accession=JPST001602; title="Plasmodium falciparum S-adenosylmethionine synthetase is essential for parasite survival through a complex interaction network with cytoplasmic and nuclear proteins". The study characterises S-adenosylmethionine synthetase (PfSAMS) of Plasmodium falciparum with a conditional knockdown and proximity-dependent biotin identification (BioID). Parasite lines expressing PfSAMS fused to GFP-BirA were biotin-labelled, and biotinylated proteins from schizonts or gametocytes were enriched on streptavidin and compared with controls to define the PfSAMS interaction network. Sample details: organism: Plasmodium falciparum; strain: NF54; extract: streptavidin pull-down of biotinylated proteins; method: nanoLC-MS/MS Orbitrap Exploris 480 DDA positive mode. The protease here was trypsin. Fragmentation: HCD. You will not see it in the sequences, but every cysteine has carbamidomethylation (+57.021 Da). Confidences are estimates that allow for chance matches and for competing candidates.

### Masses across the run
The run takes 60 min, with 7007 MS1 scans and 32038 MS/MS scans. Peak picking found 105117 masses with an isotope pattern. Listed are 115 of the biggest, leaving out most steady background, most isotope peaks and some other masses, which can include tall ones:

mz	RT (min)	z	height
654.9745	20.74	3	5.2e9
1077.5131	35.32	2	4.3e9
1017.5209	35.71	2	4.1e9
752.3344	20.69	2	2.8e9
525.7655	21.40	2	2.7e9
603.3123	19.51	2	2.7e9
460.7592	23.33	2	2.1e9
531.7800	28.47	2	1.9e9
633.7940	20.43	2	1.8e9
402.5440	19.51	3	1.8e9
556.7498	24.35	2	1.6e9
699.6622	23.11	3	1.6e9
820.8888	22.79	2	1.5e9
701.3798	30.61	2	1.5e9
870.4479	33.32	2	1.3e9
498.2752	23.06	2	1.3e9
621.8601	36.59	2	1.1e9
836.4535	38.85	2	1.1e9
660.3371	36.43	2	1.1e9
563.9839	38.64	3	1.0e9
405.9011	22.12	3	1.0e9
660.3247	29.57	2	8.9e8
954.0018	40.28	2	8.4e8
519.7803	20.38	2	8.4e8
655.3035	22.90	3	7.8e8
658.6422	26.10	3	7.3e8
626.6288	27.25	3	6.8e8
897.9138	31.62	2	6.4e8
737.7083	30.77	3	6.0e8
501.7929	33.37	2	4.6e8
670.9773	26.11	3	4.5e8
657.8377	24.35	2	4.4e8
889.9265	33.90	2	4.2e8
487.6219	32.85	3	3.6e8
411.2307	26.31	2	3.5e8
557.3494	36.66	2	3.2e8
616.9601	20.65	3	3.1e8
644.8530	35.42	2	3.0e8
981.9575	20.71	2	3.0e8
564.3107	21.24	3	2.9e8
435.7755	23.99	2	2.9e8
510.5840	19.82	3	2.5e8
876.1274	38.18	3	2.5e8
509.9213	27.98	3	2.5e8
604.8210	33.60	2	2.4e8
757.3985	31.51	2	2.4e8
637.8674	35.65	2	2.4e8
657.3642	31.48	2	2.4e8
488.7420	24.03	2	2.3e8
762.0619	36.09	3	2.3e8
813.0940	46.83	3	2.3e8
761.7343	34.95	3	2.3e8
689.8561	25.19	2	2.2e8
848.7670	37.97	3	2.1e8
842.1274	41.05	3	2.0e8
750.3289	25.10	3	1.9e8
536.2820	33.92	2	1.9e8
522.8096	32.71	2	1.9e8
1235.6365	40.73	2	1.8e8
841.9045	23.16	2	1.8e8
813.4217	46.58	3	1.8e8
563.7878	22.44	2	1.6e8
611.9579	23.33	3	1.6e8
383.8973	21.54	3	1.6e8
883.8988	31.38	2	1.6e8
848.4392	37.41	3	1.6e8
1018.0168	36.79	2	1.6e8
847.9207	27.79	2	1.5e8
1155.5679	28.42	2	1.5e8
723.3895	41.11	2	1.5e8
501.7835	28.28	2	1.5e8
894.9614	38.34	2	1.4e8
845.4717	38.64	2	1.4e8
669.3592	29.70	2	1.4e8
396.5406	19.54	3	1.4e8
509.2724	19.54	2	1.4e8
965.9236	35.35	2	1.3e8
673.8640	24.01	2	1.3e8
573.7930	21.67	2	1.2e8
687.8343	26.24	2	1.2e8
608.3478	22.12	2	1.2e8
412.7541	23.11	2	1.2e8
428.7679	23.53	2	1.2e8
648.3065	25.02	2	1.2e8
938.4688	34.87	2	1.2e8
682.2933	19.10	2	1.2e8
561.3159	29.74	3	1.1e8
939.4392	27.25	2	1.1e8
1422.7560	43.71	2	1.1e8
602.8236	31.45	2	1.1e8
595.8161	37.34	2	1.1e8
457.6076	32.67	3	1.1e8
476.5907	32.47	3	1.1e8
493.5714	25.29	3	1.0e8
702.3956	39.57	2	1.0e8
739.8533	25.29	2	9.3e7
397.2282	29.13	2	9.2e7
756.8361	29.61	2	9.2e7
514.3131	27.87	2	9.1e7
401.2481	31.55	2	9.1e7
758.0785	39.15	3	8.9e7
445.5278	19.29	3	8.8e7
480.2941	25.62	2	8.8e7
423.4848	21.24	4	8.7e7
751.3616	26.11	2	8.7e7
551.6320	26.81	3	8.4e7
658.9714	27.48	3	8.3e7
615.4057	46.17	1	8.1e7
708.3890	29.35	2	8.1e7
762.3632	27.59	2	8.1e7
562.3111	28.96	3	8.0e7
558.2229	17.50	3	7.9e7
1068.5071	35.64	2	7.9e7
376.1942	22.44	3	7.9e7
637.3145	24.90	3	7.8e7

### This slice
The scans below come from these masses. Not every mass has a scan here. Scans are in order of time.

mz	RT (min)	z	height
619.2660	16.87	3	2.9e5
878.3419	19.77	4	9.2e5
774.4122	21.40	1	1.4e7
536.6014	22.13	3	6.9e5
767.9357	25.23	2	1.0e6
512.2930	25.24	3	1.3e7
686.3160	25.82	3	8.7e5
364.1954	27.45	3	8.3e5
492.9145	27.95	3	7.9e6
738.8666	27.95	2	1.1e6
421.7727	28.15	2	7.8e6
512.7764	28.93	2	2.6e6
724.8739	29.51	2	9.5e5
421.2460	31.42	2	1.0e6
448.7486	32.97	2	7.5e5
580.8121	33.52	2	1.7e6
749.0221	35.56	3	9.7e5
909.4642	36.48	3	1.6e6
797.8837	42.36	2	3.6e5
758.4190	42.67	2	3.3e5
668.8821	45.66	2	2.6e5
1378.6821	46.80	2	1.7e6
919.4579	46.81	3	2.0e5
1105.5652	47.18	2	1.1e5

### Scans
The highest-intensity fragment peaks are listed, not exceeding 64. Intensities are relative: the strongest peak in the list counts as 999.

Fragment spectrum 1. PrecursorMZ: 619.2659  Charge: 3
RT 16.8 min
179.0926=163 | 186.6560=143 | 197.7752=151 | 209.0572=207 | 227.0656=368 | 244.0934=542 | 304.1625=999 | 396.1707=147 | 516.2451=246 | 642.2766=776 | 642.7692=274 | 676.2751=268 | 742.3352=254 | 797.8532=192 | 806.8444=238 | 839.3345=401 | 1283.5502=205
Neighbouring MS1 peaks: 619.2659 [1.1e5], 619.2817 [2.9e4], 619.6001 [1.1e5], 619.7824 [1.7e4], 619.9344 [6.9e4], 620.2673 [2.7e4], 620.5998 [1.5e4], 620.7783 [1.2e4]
Fragment assignments: 304.1625 [y2]; 516.2451 [y4]; 676.2751 [y5]; 839.3345 [y6]; 1283.5502 [y10]; 642.2766 [y10^2+]; 742.3352 [y12^2+]; 806.8444 [y13^2+]; 244.0934 [b2]; 797.8532 [y13-18^2+]; 227.0656 [b2-17]
Likeliest peptide: DQESISNDKYCPDER - 99%

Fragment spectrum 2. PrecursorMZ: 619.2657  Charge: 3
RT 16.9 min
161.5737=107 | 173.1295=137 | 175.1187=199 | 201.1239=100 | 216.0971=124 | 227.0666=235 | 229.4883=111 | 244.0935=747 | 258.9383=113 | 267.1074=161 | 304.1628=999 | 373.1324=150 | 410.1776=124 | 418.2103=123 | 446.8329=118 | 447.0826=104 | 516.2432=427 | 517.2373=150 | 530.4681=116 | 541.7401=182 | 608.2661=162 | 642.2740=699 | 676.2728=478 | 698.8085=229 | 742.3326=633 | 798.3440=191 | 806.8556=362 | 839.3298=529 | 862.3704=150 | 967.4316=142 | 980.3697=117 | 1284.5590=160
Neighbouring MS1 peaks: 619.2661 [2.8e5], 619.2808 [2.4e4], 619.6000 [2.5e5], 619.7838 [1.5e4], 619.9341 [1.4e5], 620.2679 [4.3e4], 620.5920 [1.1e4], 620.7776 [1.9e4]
The same precursor as scan 1 and at about the same time. Shared peaks include scan 1's b2, y2, y4, y5, y6, y10^2+, y12^2+ and y13^2+.
Fragment assignments: 175.1187 [y1]; 304.1628 [y2]; 516.2432 [y4]; 676.2728 [y5]; 839.3298 [y6]; 967.4316 [y7]; 541.7401 [y8^2+]; 642.2740 [y10^2+]; 698.8085 [y11^2+]; 742.3326 [y12^2+]; 806.8556 [y13^2+]; 244.0935 [b2]; 373.1324 [b3]; 798.3440 [y13-17^2+]; 862.3704 [y14-17^2+]; 227.0666 [b2-17]; 216.0971 [a2]; 173.1295 [int SI-28]; 201.1239 [int SI]
Likeliest peptide: DQESISNDKYCPDER - 99%

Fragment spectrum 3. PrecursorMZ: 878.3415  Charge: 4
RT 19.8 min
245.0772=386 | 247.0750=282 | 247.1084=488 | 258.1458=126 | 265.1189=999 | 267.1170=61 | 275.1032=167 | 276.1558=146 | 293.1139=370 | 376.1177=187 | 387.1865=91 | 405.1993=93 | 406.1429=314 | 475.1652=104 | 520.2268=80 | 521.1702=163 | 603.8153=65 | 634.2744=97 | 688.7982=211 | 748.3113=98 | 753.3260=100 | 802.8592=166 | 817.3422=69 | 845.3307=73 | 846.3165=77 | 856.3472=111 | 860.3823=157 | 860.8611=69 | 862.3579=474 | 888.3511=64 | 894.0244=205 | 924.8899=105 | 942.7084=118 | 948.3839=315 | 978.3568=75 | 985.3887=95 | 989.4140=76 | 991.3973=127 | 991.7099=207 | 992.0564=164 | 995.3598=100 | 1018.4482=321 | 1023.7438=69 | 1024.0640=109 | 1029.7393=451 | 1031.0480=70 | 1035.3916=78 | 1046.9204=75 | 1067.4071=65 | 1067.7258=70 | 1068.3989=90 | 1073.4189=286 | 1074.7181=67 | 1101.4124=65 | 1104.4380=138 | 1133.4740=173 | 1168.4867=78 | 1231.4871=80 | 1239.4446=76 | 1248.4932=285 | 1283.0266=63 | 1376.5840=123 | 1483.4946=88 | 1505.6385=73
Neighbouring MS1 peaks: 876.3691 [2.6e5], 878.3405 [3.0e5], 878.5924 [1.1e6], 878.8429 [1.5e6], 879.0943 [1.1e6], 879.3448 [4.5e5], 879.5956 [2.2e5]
Fragment assignments: 276.1558 [y2]; 405.1993 [y3]; 520.2268 [y4]; 634.2744 [y5]; 748.3113 [y6]; 862.3579 [y7]; 1018.4482 [y9]; 1133.4740 [y10]; 1248.4932 [y11]; 1376.5840 [y12]; 688.7982 [y12^2+]; 1505.6385 [y13]; 753.3260 [y13^2+]; 802.8592 [y14^2+]; 860.3823 [y15^2+]; 924.8899 [y16^2+]; 989.4140 [y17^2+]; 1046.9204 [y18^2+]; 1104.4380 [y19^2+]; 1168.4867 [y20^2+]; 817.3422 [y21^3+]; 1283.0266 [y22^2+]; 894.0244 [y23^3+]; 948.3839 [y24^3+]; 991.3973 [y25^3+]; 1029.7393 [y26^3+]; 1073.4189 [y27^3+]; 293.1139 [b2]; 258.1458 [y2-18]; 387.1865 [y3-18]; 845.3307 [y7-17]; 1231.4871 [y11-17]; 275.1032 [b2-18]; 406.1429 [b3-18]; 521.1702 [b4-18]; 265.1189 [a2]; 245.0772 [int DE]; 247.0750 [int MD]; 376.1177 [int MDE]
Likeliest peptide: EYMDEYDDNKDDEEDVEKDDGVNNNDEEK - 99%

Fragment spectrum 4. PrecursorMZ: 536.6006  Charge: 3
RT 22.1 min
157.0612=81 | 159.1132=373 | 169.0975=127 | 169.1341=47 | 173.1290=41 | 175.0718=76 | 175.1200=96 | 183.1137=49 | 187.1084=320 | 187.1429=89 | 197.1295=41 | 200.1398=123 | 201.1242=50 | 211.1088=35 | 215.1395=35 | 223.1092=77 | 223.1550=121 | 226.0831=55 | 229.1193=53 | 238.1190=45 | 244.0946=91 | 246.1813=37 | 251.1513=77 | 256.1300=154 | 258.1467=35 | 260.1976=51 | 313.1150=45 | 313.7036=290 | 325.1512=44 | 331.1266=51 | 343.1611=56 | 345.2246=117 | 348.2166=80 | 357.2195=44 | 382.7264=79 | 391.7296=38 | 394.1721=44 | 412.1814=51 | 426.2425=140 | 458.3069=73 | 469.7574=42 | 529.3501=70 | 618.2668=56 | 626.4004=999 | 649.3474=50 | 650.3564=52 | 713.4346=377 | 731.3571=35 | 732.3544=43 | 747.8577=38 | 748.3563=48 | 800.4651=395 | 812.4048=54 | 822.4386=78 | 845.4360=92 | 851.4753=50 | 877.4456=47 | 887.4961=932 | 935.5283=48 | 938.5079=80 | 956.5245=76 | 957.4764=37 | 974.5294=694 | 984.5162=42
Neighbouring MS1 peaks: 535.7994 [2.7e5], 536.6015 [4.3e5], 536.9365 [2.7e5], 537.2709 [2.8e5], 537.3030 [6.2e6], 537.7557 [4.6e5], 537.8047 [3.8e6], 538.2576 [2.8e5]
Fragment assignments: 246.1813 [y2]; 173.1290 [y3^2+]; 877.4456 [y8]; 747.8577 [y13^2+]; 229.1193 [b2]; 618.2668 [b5]; 731.3571 [b6]; 211.1088 [b2-18]; 201.1242 [a2]; 748.3563 [y13^2+ M+1]
Likeliest peptide: IDDHHILCSDGVVK - 90%

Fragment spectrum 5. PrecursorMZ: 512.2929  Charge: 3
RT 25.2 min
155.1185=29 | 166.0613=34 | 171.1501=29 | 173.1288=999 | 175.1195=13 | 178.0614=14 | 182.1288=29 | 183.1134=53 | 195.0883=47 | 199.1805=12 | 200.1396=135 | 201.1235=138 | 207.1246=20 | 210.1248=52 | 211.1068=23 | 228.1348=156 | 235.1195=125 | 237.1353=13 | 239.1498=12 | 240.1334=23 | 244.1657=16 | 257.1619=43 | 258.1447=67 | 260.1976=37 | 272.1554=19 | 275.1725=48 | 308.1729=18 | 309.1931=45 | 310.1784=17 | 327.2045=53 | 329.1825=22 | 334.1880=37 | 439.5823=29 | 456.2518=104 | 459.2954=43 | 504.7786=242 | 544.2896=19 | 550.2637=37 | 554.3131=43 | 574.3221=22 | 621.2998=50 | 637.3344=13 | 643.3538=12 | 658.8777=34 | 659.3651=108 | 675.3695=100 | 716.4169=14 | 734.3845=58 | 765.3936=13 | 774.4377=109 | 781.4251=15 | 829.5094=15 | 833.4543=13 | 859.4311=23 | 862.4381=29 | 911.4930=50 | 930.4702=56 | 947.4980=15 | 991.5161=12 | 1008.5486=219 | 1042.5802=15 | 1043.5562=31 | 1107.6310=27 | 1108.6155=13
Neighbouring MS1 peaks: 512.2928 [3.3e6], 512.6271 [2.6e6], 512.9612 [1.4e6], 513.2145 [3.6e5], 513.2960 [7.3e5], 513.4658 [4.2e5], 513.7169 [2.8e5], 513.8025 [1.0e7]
Fragment assignments: 275.1725 [y2]; 459.2954 [y4]; 574.3221 [y5]; 675.3695 [y6]; 774.4377 [y7]; 911.4930 [y8]; 456.2518 [y8^2+]; 1008.5486 [y9]; 504.7786 [y9^2+]; 554.3131 [y10^2+]; 201.1235 [b2]; 329.1825 [b3]; 257.1619 [y2-18]; 258.1447 [y2-17]; 991.5161 [y9-17]; 658.8777 [y12-18^2+]; 659.3651 [y12-17^2+]; 183.1134 [b2-18]; 173.1288 [a2]; 200.1396 [int VQ-28]; 207.1246 [int PH-28]; 228.1348 [int VQ]; 235.1195 [int PH]; 237.1353 [int HV]; 327.2045 [int VQV]; 334.1880 [int VPH]; 550.2637 [int PHVTD]; 621.2998 [int PHVTDA]
Likeliest peptide: TVQVVPHVTDAIQK - 99%

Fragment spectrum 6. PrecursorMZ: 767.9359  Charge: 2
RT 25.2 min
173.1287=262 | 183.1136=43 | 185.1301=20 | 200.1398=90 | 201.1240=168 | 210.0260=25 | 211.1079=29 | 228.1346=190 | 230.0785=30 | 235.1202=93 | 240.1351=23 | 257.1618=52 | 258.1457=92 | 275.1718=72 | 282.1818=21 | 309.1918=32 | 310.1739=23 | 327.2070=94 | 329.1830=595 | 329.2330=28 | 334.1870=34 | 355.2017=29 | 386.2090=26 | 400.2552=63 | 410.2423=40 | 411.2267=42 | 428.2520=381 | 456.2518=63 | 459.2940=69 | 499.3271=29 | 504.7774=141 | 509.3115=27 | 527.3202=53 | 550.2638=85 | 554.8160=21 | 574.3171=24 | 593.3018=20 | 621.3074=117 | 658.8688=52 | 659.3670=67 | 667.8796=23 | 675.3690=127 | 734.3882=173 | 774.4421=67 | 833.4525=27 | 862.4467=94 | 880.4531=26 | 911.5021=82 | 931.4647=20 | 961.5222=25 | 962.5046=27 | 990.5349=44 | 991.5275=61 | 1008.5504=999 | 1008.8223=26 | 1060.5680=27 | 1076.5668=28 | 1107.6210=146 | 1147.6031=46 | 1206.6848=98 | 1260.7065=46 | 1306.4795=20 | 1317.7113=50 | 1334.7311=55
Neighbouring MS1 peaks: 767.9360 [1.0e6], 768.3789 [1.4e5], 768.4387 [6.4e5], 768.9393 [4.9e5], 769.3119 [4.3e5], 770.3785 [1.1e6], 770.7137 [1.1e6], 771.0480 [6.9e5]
Same neutral mass as scan 5, in a different charge state and at about the same time. The peaks in common include scan 5's y4, y5, y6, y7, y8, y8^2+, y9 and y9^2+.
Fragment assignments: 275.1718 [y2]; 459.2940 [y4]; 574.3171 [y5]; 675.3690 [y6]; 774.4421 [y7]; 911.5021 [y8]; 456.2518 [y8^2+]; 1008.5504 [y9]; 504.7774 [y9^2+]; 1107.6210 [y10]; 1206.6848 [y11]; 1334.7311 [y12]; 667.8796 [y12^2+]; 201.1240 [b2]; 329.1830 [b3]; 428.2520 [b4]; 527.3202 [b5]; 1076.5668 [b10]; 1147.6031 [b11]; 1260.7065 [b12]; 257.1618 [y2-18]; 258.1457 [y2-17]; 990.5349 [y9-18]; 991.5275 [y9-17]; 1317.7113 [y12-17]; 658.8688 [y12-18^2+]; 659.3670 [y12-17^2+]; 183.1136 [b2-18]; 410.2423 [b4-18]; 411.2267 [b4-17]; 509.3115 [b5-18]; 173.1287 [a2]; 400.2552 [a4]; 499.3271 [a5]; 185.1301 [int AI]; 200.1398 [int VQ-28]; 228.1346 [int VQ]; 235.1202 [int PH]; 334.1870 [int VPH]; 550.2638 [int PHVTD]
Likeliest peptide: TVQVVPHVTDAIQK - 99%

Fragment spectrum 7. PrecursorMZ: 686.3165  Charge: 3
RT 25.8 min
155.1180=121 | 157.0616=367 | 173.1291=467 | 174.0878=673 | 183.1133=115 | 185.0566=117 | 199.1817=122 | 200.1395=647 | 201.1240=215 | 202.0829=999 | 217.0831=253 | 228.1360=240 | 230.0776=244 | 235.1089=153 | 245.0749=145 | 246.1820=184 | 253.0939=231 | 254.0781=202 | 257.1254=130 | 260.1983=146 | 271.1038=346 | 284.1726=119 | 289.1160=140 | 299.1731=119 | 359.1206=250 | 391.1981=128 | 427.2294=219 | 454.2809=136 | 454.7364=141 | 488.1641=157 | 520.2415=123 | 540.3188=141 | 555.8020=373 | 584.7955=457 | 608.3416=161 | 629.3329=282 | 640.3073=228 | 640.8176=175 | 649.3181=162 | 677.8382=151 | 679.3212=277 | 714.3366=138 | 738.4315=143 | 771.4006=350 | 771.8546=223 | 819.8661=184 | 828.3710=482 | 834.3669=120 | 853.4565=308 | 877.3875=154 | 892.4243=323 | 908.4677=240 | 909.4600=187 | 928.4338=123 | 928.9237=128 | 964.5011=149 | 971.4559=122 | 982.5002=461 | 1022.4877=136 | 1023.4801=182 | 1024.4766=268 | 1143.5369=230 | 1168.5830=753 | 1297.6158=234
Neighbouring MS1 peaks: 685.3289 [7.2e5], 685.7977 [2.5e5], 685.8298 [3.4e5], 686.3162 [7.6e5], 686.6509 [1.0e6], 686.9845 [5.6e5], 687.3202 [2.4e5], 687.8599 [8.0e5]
Fragment assignments: 246.1820 [y2]; 608.3416 [y5]; 771.4006 [y6]; 908.4677 [y7]; 454.7364 [y7^2+]; 1168.5830 [y9]; 584.7955 [y9^2+]; 1297.6158 [y10]; 649.3181 [y10^2+]; 828.3710 [y13^2+]; 928.4338 [y15^2+]; 202.0829 [b2]; 289.1160 [b3]; 640.3073 [y10-18^2+]; 819.8661 [y13-17^2+]; 185.0566 [b2-17]; 271.1038 [b3-18]; 174.0878 [a2]; 359.1206 [int NDE]; 488.1641 [int NDEE]
Likeliest peptide: NSSINDEEPYHYTNFVK - 99%

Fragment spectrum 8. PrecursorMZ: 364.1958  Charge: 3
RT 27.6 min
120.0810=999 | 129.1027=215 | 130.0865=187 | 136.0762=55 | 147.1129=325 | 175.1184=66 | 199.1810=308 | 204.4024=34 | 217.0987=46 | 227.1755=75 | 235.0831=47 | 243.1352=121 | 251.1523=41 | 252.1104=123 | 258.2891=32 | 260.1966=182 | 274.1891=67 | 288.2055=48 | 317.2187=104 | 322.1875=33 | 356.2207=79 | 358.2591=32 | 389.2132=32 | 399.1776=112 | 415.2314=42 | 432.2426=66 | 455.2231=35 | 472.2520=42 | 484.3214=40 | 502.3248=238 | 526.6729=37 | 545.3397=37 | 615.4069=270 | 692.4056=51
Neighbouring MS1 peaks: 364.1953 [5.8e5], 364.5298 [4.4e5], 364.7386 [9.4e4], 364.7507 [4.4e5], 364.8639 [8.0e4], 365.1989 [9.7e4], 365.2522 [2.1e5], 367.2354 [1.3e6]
Fragment assignments: 147.1129 [y1]; 260.1966 [y2]; 317.2187 [y3]; 432.2426 [y4]; 415.2314 [y7^2+]; 472.2520 [y8^2+]; 399.1776 [b3]; 129.1027 [y1-18]; 130.0865 [y1-17]; 252.1104 [int NH]; 120.0810 [F immonium]
Likeliest peptide: FNHFLDGLK - 99%

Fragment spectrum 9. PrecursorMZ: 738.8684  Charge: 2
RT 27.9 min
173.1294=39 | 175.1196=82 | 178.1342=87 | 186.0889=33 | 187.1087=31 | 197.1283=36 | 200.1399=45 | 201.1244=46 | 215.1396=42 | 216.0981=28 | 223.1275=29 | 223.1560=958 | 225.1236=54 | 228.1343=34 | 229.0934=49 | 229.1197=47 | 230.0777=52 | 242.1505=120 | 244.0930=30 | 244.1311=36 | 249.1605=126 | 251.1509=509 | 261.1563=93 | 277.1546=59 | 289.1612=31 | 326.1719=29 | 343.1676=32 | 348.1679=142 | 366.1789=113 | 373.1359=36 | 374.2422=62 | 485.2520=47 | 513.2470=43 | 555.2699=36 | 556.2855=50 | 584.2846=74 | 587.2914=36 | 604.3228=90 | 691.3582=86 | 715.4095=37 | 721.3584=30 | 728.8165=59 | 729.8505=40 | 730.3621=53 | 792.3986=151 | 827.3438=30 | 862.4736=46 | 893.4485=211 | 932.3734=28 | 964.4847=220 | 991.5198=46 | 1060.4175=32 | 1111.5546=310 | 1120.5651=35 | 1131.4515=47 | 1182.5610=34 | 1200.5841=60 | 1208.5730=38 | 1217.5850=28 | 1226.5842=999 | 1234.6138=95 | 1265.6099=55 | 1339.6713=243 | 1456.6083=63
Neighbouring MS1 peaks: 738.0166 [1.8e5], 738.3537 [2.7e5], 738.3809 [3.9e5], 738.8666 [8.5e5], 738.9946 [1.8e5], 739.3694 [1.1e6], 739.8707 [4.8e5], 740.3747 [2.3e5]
Fragment assignments: 175.1196 [y1]; 604.3228 [y6]; 691.3582 [y7]; 792.3986 [y8]; 893.4485 [y9]; 964.4847 [y10]; 1111.5546 [y11]; 556.2855 [y11^2+]; 1226.5842 [y12]; 1339.6713 [y13]; 251.1509 [b2]; 366.1789 [b3]; 513.2470 [b4]; 584.2846 [b5]; 587.2914 [y6-17]; 1208.5730 [y12-18]; 348.1679 [b3-18]; 223.1560 [a2]; 485.2520 [a4]; 730.3621 [parent-17^2+]; 186.0889 [int GGA]; 201.1244 [int ID-28]; 229.1197 [int ID]
Likeliest peptide: HIDFATTSPFGGAR - 99%

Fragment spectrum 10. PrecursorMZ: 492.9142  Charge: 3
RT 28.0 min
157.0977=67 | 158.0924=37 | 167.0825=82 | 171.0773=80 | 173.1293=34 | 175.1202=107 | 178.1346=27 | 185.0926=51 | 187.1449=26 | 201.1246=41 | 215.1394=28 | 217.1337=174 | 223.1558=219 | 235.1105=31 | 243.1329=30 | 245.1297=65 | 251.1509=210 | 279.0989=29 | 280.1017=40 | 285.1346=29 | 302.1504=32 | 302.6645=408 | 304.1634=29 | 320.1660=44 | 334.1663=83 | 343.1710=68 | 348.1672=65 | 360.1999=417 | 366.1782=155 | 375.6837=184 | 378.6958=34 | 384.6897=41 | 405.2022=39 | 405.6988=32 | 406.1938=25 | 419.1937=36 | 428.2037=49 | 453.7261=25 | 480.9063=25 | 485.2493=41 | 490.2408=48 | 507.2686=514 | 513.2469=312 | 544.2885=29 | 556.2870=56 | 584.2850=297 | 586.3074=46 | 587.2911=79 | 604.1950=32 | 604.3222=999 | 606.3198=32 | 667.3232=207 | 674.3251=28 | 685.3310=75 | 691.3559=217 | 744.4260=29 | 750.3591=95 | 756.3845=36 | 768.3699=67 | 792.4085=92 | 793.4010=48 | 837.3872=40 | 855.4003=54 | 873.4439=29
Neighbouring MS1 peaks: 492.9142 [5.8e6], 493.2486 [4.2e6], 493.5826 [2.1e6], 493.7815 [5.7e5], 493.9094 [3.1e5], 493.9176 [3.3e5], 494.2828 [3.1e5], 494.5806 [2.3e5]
Same neutral mass as scan 9, at another charge and at about the same time. Shared peaks include scan 9's b3, b4, b5, y1, y6, y7, y8 and y11^2+.
Fragment assignments: 175.1202 [y1]; 360.1999 [y4]; 507.2686 [y5]; 604.3222 [y6]; 302.6645 [y6^2+]; 691.3559 [y7]; 792.4085 [y8]; 556.2870 [y11^2+]; 251.1509 [b2]; 366.1782 [b3]; 513.2469 [b4]; 584.2850 [b5]; 685.3310 [b6]; 343.1710 [b6^2+]; 158.0924 [y1-17]; 490.2408 [y5-17]; 587.2911 [y6-17]; 674.3251 [y7-17]; 348.1672 [b3-18]; 667.3232 [b6-18]; 334.1663 [b6-18^2+]; 768.3699 [b7-18]; 384.6897 [b7-18^2+]; 855.4003 [b8-18]; 428.2037 [b8-18^2+]; 223.1558 [a2]; 485.2493 [a4]; 157.0977 [int SP-28]; 167.0825 [int SP-18]; 185.0926 [int SP]; 217.1337 [int PF-28]; 245.1297 [int PF]; 302.1504 [int PFG]
Likeliest peptide: HIDFATTSPFGGAR - 99%

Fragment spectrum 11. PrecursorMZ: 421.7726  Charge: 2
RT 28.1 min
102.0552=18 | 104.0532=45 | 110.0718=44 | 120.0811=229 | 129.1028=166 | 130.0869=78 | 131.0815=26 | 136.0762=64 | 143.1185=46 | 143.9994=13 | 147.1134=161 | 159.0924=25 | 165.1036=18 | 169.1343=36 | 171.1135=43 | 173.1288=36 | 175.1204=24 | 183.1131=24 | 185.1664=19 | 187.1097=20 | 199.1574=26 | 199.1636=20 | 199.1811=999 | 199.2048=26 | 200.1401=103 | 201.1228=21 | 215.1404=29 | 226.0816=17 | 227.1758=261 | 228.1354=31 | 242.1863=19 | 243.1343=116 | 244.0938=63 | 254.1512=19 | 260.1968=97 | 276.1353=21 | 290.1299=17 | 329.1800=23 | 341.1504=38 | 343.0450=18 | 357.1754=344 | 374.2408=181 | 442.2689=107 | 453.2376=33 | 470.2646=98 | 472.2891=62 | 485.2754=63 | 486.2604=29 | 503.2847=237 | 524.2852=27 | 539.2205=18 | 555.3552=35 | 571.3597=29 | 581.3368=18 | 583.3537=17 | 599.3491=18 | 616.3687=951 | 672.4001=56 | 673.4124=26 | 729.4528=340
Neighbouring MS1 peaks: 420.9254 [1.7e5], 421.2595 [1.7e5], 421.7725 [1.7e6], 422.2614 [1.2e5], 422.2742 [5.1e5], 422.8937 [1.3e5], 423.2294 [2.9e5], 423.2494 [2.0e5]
Fragment assignments: 147.1134 [y1]; 260.1968 [y2]; 374.2408 [y3]; 503.2847 [y4]; 616.3687 [y5]; 729.4528 [y6]; 227.1758 [b2]; 129.1028 [y1-18]; 130.0869 [y1-17]; 242.1863 [y2-18]; 485.2754 [y4-18]; 486.2604 [y4-17]; 199.1811 [a2]; 200.1401 [int NL-28]; 215.1404 [int LE-28]; 226.0816 [int EN-18]; 228.1354 [int NL]; 243.1343 [int LE]; 244.0938 [int EN]; 357.1754 [int LEN]; 470.2646 [int ILEN]; 102.0552 [E immonium]
Likeliest peptide: IILENLK - 45%; alternatively LLLENIK - 45%; alternatively ILIENLK - 10%
I/L variants: identical fragment masses.

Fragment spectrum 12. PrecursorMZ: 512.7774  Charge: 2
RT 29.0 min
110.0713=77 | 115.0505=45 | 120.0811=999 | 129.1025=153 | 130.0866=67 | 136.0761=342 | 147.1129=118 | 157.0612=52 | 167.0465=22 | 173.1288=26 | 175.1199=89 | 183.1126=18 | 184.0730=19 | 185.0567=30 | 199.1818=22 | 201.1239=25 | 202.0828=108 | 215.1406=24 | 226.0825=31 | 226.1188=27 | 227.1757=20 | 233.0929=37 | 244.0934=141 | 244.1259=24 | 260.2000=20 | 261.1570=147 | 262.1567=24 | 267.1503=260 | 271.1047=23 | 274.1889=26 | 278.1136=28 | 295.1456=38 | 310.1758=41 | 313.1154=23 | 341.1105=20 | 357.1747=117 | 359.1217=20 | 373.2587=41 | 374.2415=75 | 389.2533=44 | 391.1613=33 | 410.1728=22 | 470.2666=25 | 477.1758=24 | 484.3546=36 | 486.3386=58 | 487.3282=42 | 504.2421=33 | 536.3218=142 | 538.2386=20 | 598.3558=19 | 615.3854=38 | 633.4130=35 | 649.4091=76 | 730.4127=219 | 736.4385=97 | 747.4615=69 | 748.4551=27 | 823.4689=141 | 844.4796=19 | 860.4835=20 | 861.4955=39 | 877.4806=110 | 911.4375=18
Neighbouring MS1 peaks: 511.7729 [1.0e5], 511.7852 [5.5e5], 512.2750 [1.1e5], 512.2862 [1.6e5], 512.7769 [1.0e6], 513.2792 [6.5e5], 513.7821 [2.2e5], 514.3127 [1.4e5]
Fragment assignments: 147.1129 [y1]; 261.1570 [y2]; 374.2415 [y3]; 487.3282 [y4]; 615.3854 [y5]; 730.4127 [y6]; 877.4806 [y7]; 295.1456 [b2]; 410.1728 [b3]; 129.1025 [y1-18]; 130.0866 [y1-17]; 598.3558 [y5-17]; 267.1503 [a2]; 199.1818 [int II-28]; 227.1757 [int II]; 244.0934 [int DQ]; 391.1613 [int FDQ]; 470.2666 [int DQII]; 120.0811 [F immonium]
Likeliest peptide: FFDQIINK - 99%

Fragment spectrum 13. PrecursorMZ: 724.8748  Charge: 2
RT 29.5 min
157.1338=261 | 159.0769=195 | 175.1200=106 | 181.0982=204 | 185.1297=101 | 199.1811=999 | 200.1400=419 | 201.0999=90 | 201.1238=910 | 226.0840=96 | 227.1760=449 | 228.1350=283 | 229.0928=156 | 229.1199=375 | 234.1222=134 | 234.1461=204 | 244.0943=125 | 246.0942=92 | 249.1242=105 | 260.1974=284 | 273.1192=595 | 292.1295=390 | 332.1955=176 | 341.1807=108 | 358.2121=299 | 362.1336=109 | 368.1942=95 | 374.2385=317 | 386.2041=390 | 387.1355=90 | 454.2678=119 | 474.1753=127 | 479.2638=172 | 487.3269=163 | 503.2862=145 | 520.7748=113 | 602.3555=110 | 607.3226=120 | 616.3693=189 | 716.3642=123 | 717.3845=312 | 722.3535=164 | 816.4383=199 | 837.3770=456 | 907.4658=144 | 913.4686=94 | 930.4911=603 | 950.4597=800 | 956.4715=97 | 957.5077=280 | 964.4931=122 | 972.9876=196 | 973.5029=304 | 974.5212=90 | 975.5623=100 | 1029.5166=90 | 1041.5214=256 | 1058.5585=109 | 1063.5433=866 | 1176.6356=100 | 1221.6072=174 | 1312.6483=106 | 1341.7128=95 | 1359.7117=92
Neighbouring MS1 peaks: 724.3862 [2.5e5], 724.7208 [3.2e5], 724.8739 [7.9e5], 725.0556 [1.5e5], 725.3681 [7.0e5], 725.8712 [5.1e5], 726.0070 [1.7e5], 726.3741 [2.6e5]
Fragment assignments: 332.1955 [y3]; 479.2638 [y4]; 607.3226 [y5]; 722.3535 [y6]; 837.3770 [y7]; 950.4597 [y8]; 1063.5433 [y9]; 1176.6356 [y10]; 159.0769 [b2]; 273.1192 [b3]; 386.2041 [b4]; 200.1400 [y2-18]; 201.1238 [y2-17]; 368.1942 [b4-18]; 358.2121 [a4]; 716.3642 [parent-17^2+]
Likeliest peptide: SANILIDDQFNAK - 99%

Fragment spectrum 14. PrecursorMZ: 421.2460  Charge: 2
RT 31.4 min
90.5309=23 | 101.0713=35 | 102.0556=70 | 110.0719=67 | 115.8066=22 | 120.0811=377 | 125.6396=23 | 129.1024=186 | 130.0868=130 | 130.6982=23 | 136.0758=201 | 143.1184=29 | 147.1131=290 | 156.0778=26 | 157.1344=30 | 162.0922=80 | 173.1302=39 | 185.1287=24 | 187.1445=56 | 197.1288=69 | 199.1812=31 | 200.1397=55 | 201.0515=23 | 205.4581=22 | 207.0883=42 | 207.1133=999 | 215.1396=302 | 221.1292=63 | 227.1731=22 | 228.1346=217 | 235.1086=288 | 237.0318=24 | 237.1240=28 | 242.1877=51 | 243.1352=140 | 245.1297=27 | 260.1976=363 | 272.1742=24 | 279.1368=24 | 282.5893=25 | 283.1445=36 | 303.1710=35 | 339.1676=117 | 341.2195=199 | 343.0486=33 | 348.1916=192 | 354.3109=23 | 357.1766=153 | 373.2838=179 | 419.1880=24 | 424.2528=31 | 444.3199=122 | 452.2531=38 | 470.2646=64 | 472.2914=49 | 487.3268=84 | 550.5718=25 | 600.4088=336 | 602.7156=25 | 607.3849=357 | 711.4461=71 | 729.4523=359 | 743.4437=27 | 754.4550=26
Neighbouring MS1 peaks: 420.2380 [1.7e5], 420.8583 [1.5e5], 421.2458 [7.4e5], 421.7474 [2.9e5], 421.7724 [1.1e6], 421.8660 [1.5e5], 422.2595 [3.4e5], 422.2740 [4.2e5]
Fragment assignments: 147.1131 [y1]; 260.1976 [y2]; 373.2838 [y3]; 444.3199 [y4]; 607.3849 [y5]; 754.4550 [y6]; 235.1086 [b2]; 129.1024 [y1-18]; 130.0868 [y1-17]; 242.1877 [y2-18]; 207.1133 [a2]; 157.1344 [int AL-28]; 185.1287 [int AL]; 348.1916 [int YAL]; 120.0811 [F immonium]; 136.0758 [Y immonium]
Likeliest peptide: SFYALLK - 99%

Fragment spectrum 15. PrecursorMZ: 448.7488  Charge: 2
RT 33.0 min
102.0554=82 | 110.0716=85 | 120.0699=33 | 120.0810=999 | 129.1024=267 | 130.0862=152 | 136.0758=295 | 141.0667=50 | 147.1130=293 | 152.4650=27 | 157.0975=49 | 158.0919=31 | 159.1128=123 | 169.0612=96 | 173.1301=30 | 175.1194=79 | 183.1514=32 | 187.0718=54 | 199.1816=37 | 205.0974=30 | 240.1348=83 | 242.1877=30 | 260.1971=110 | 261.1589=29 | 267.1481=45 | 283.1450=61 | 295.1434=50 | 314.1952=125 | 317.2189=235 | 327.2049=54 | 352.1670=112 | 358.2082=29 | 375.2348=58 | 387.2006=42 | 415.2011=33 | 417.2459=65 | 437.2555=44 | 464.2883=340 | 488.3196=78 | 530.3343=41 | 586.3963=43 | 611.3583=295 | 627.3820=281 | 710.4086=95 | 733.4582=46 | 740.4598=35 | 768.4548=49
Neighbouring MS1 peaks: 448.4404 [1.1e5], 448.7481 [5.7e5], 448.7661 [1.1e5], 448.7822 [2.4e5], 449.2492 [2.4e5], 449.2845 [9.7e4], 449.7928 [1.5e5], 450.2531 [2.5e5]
Fragment assignments: 147.1130 [y1]; 260.1971 [y2]; 317.2189 [y3]; 464.2883 [y4]; 611.3583 [y5]; 187.0718 [b2]; 129.1024 [y1-18]; 130.0862 [y1-17]; 242.1877 [y2-18]; 169.0612 [b2-18]; 415.2011 [b4-18]; 102.0554 [a1]; 157.0975 [int GV]; 205.0974 [int FG]; 267.1481 [int FF-28]; 295.1434 [int FF]; 352.1670 [int FFG]; 120.0810 [F immonium]
Likeliest peptide: EGVFFGLK - 98%

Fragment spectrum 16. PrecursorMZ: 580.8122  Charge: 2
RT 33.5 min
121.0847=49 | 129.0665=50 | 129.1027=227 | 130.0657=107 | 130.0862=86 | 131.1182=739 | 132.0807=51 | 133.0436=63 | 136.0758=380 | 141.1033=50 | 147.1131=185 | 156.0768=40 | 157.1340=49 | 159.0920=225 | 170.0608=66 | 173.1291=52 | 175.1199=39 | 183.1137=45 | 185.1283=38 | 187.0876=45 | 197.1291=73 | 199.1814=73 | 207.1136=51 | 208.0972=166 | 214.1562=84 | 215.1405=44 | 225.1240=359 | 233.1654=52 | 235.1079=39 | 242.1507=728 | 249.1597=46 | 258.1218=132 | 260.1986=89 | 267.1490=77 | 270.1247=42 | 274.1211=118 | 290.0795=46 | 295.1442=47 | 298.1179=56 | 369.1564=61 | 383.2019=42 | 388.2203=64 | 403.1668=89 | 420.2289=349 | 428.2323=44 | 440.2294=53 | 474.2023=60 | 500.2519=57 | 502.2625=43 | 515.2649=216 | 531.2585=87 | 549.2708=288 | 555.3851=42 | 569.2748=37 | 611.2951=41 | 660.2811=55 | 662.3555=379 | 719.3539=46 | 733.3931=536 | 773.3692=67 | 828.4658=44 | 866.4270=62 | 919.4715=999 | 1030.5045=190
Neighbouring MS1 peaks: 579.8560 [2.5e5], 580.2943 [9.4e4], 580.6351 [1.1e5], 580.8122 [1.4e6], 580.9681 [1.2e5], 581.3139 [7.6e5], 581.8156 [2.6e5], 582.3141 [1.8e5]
Fragment assignments: 147.1131 [y1]; 260.1986 [y2]; 420.2289 [y3]; 549.2708 [y4]; 662.3555 [y5]; 733.3931 [y6]; 919.4715 [y7]; 242.1507 [b2]; 428.2323 [b3]; 129.1027 [y1-18]; 130.0862 [y1-17]; 531.2585 [y4-18]; 1030.5045 [y8-17]; 515.2649 [y8-18^2+]; 225.1240 [b2-17]; 214.1562 [a2]; 157.1340 [int AL-28]; 185.1283 [int AL]; 258.1218 [int WA]; 274.1211 [int CL]; 290.0795 [int EC]; 403.1668 [int LEC]; 474.2023 [int ALEC]; 500.2519 [int WALE]; 133.0436 [C(cam) immonium]; 159.0920 [W immonium]
Likeliest peptide: LQWALECLK - 99%

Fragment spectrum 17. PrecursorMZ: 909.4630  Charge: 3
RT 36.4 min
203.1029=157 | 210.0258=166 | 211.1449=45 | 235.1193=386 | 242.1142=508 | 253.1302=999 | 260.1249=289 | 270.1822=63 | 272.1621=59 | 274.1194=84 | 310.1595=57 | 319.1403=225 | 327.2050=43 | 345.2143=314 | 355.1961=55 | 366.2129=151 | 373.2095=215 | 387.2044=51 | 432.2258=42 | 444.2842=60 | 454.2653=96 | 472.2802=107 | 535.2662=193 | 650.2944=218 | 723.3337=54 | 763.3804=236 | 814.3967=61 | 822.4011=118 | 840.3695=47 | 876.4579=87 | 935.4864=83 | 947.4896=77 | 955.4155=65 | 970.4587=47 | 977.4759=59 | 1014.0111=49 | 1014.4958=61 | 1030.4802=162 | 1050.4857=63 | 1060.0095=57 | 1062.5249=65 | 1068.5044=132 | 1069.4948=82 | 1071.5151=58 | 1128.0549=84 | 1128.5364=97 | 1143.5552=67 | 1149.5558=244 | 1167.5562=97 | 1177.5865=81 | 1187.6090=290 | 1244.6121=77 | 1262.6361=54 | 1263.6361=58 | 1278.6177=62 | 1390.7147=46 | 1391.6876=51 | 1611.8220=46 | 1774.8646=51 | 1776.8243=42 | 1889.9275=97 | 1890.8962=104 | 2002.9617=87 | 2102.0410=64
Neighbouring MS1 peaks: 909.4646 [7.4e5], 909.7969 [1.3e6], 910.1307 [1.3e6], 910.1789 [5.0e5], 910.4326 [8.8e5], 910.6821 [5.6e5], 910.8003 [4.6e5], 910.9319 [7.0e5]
Fragment assignments: 253.1302 [y2]; 366.2129 [y3]; 977.4759 [y8]; 1187.6090 [y10]; 1611.8220 [y14]; 1014.0111 [y19^2+]; 1071.5151 [y20^2+]; 1128.0549 [y21^2+]; 1177.5865 [y22^2+]; 1262.6361 [y24^2+]; 203.1029 [b2]; 260.1249 [b3]; 373.2095 [b4]; 472.2802 [b5]; 235.1193 [y2-18]; 242.1142 [b3-18]; 355.1961 [b4-18]; 454.2653 [b5-18]; 345.2143 [a4]; 444.2842 [a5]; 211.1449 [int PI]; 270.1822 [int GIV]; 272.1621 [int TGI]; 723.3337 [int PIYEGY]
Likeliest peptide: TTGIVLDSGDGVSHTVPIYEGYVLPH - 90%

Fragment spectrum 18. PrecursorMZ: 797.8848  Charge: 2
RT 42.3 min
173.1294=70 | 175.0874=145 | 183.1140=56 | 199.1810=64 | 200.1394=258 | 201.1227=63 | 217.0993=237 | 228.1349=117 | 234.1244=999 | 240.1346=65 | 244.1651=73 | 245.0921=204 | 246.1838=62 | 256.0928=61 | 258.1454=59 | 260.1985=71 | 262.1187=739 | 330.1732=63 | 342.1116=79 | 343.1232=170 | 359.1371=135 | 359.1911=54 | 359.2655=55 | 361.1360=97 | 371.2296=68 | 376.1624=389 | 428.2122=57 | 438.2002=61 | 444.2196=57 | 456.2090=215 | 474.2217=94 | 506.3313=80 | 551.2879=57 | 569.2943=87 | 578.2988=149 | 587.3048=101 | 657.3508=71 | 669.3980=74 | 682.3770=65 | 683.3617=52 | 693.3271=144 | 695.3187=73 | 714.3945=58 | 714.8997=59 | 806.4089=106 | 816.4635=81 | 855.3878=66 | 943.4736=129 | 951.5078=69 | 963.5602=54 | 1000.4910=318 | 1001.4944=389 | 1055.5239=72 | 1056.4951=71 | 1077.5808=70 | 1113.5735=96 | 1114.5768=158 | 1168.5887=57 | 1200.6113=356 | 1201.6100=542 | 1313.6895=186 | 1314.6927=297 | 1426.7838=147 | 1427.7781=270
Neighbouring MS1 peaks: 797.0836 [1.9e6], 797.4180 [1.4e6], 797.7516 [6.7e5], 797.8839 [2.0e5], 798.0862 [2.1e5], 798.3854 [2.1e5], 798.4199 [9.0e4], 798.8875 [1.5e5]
Fragment assignments: 246.1838 [y2]; 359.2655 [y3]; 506.3313 [y4]; 669.3980 [y5]; 816.4635 [y6]; 1077.5808 [y8]
Likeliest peptide: SN(deam)GSGNNFFYFLVK - 65%

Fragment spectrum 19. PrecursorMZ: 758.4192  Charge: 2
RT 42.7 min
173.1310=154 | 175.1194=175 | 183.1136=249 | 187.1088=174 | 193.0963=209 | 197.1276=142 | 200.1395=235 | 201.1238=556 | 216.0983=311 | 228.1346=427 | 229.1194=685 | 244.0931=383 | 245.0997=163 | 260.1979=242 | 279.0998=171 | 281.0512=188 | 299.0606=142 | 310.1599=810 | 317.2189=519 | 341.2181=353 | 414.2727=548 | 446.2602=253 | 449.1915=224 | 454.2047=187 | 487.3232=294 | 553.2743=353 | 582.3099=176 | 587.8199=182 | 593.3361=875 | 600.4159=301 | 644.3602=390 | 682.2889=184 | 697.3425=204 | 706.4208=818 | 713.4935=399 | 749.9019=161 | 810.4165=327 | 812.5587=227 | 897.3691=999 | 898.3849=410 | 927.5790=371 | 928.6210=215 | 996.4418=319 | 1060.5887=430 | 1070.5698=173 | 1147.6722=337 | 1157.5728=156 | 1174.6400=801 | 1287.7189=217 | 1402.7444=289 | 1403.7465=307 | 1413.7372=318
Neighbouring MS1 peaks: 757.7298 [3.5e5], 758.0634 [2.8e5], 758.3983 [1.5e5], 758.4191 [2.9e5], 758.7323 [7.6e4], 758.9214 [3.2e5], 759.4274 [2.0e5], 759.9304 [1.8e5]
Fragment assignments: 260.1979 [y2]; 317.2189 [y3]; 446.2602 [y4]; 593.3361 [y5]; 706.4208 [y6]; 1060.5887 [y7]; 1174.6400 [y8]; 587.8199 [y8^2+]; 1287.7189 [y9]; 644.3602 [y9^2+]; 1402.7444 [y10]; 229.1194 [b2]; 810.4165 [b5]; 1070.5698 [b7]; 201.1238 [a2]; 749.9019 [parent-17^2+]; 582.3099 [int INK(bio)]; 1403.7465 [y10 M+1]
Likeliest peptide: IDINK(bio)LFEGLK - 90%

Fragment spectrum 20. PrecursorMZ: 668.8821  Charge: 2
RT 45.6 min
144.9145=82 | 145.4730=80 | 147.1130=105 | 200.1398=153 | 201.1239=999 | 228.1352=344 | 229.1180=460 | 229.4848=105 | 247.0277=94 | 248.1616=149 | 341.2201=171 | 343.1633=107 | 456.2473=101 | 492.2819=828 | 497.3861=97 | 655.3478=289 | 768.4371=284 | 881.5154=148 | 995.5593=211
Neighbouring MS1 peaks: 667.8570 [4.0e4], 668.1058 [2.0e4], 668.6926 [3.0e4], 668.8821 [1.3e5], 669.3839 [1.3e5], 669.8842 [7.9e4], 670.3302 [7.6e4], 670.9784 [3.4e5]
Fragment assignments: 147.1130 [y1]; 248.1616 [y2]; 492.2819 [y4]; 655.3478 [y5]; 768.4371 [y6]; 881.5154 [y7]; 995.5593 [y8]; 229.1180 [b2]; 456.2473 [b4]; 201.1239 [a2]; 200.1398 [int IN-28]; 228.1352 [int IN]; 341.2201 [int IIN]
Likeliest peptide: DIINLLYPFTK - 99%

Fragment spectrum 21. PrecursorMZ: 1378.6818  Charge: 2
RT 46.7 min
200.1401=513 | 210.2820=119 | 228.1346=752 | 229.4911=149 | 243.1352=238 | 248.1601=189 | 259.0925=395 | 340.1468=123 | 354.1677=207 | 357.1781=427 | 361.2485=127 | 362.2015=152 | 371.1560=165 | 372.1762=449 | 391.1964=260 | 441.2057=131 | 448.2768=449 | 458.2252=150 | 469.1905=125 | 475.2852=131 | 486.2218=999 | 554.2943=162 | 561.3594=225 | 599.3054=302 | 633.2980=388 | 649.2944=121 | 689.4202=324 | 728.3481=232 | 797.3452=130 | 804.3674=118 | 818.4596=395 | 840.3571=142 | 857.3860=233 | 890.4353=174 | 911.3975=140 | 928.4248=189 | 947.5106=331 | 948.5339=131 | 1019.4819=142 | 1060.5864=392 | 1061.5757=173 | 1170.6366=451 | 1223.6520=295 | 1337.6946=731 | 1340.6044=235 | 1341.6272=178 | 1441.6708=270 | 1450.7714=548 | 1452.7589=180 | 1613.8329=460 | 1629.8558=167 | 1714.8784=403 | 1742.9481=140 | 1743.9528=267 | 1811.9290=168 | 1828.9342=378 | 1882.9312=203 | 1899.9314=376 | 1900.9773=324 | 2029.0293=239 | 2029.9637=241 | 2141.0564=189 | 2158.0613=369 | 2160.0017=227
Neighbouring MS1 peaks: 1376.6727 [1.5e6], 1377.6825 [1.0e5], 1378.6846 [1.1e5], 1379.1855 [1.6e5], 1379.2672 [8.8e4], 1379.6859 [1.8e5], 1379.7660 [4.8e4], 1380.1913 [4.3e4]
Fragment assignments: 248.1601 [y2]; 361.2485 [y3]; 448.2768 [y4]; 561.3594 [y5]; 689.4202 [y6]; 818.4596 [y7]; 947.5106 [y8]; 1060.5864 [y9]; 1223.6520 [y10]; 1337.6946 [y11]; 1450.7714 [y12]; 1613.8329 [y13]; 1714.8784 [y14]; 1828.9342 [y15]; 2029.0293 [y17]; 2158.0613 [y18]; 228.1346 [b2]; 357.1781 [b3]; 486.2218 [b4]; 599.3054 [b5]; 728.3481 [b6]; 857.3860 [b7]; 928.4248 [b8]; 1811.9290 [y15-17]; 1882.9312 [y16-17]; 2141.0564 [y18-17]; 340.1468 [b3-17]; 469.1905 [b4-17]; 840.3571 [b7-17]; 911.3975 [b8-17]; 200.1401 [a2]; 458.2252 [a4]; 243.1352 [int LE]; 259.0925 [int EE]; 354.1677 [int LEE-18]; 372.1762 [int LEE]; 391.1964 [int YIN]
Likeliest peptide: NLEEIEEANTYINYLEEQLSITK - 99%
Probably mixed in: FLSPNTQIILSSATLPQEVLEITNK, 2+, precursor 1378.76. Ions: 362.2015 [y3]; 475.2852 [y4]; 1170.6366 [y10]; 1742.9481 [y16]

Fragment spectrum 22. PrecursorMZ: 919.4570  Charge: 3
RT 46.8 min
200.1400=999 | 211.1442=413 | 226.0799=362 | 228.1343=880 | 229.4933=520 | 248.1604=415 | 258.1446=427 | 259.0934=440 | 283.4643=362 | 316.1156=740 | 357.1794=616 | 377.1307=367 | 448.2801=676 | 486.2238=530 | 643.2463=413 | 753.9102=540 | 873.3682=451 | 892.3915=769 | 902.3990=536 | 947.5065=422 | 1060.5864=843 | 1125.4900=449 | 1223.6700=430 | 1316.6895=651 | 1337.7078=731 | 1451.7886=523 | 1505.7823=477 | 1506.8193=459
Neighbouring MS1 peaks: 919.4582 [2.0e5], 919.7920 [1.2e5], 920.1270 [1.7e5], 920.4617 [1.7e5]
Same neutral mass as scan 21, at another charge and at about the same time. The peaks in common include scan 21's b3, b4, y2, y4, y8, y9, y10 and y11.
Fragment assignments: 248.1604 [y2]; 448.2801 [y4]; 947.5065 [y8]; 1060.5864 [y9]; 1223.6700 [y10]; 1337.7078 [y11]; 228.1343 [b2]; 357.1794 [b3]; 486.2238 [b4]; 1125.4900 [b10-18]; 200.1400 [a2]; 259.0934 [int EE]
Likeliest peptide: NLEEIEEANTYINYLEEQLSITK - 90%

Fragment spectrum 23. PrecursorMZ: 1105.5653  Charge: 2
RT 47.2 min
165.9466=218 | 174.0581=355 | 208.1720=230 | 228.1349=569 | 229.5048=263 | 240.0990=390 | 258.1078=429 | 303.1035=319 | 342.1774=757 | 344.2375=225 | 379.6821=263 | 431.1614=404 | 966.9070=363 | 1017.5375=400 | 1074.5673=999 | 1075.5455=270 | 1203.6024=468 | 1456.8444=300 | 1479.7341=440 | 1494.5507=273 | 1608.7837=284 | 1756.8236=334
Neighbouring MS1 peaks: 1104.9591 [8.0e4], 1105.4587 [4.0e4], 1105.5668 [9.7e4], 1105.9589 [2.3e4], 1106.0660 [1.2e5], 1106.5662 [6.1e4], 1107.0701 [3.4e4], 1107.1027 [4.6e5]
Fragment assignments: 1017.5375 [y9]; 1074.5673 [y10]; 1203.6024 [y11]; 1479.7341 [y13]; 1608.7837 [y14]; 228.1349 [b2]; 342.1774 [b3]
Likeliest peptide: INNLFEYIEGPLFNGLNDK - 90%

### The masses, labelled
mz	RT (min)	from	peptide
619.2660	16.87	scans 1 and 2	DQESISNDKYCPDER
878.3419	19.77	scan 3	EYMDEYDDNKDDEEDVEKDDGVNNNDEEK
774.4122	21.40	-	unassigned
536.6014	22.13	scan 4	IDDHHILCSDGVVK
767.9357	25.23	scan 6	TVQVVPHVTDAIQK
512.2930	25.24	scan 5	TVQVVPHVTDAIQK
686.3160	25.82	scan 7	NSSINDEEPYHYTNFVK
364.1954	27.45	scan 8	FNHFLDGLK
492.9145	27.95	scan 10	HIDFATTSPFGGAR
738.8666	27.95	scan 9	HIDFATTSPFGGAR
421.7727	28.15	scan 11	IILENLK (I or L uncertain)
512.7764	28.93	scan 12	FFDQIINK
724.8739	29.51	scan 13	SANILIDDQFNAK
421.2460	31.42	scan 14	SFYALLK
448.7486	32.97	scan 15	EGVFFGLK
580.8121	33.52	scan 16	LQWALECLK
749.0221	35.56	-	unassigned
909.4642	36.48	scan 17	TTGIVLDSGDGVSHTVPIYEGYVLPH
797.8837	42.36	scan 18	SN(deam)GSGNNFFYFLVK (uncertain)
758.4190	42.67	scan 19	IDINK(bio)LFEGLK
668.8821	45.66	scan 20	DIINLLYPFTK
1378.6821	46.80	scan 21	NLEEIEEANTYINYLEEQLSITK
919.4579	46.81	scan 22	NLEEIEEANTYINYLEEQLSITK
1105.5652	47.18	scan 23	INNLFEYIEGPLFNGLNDK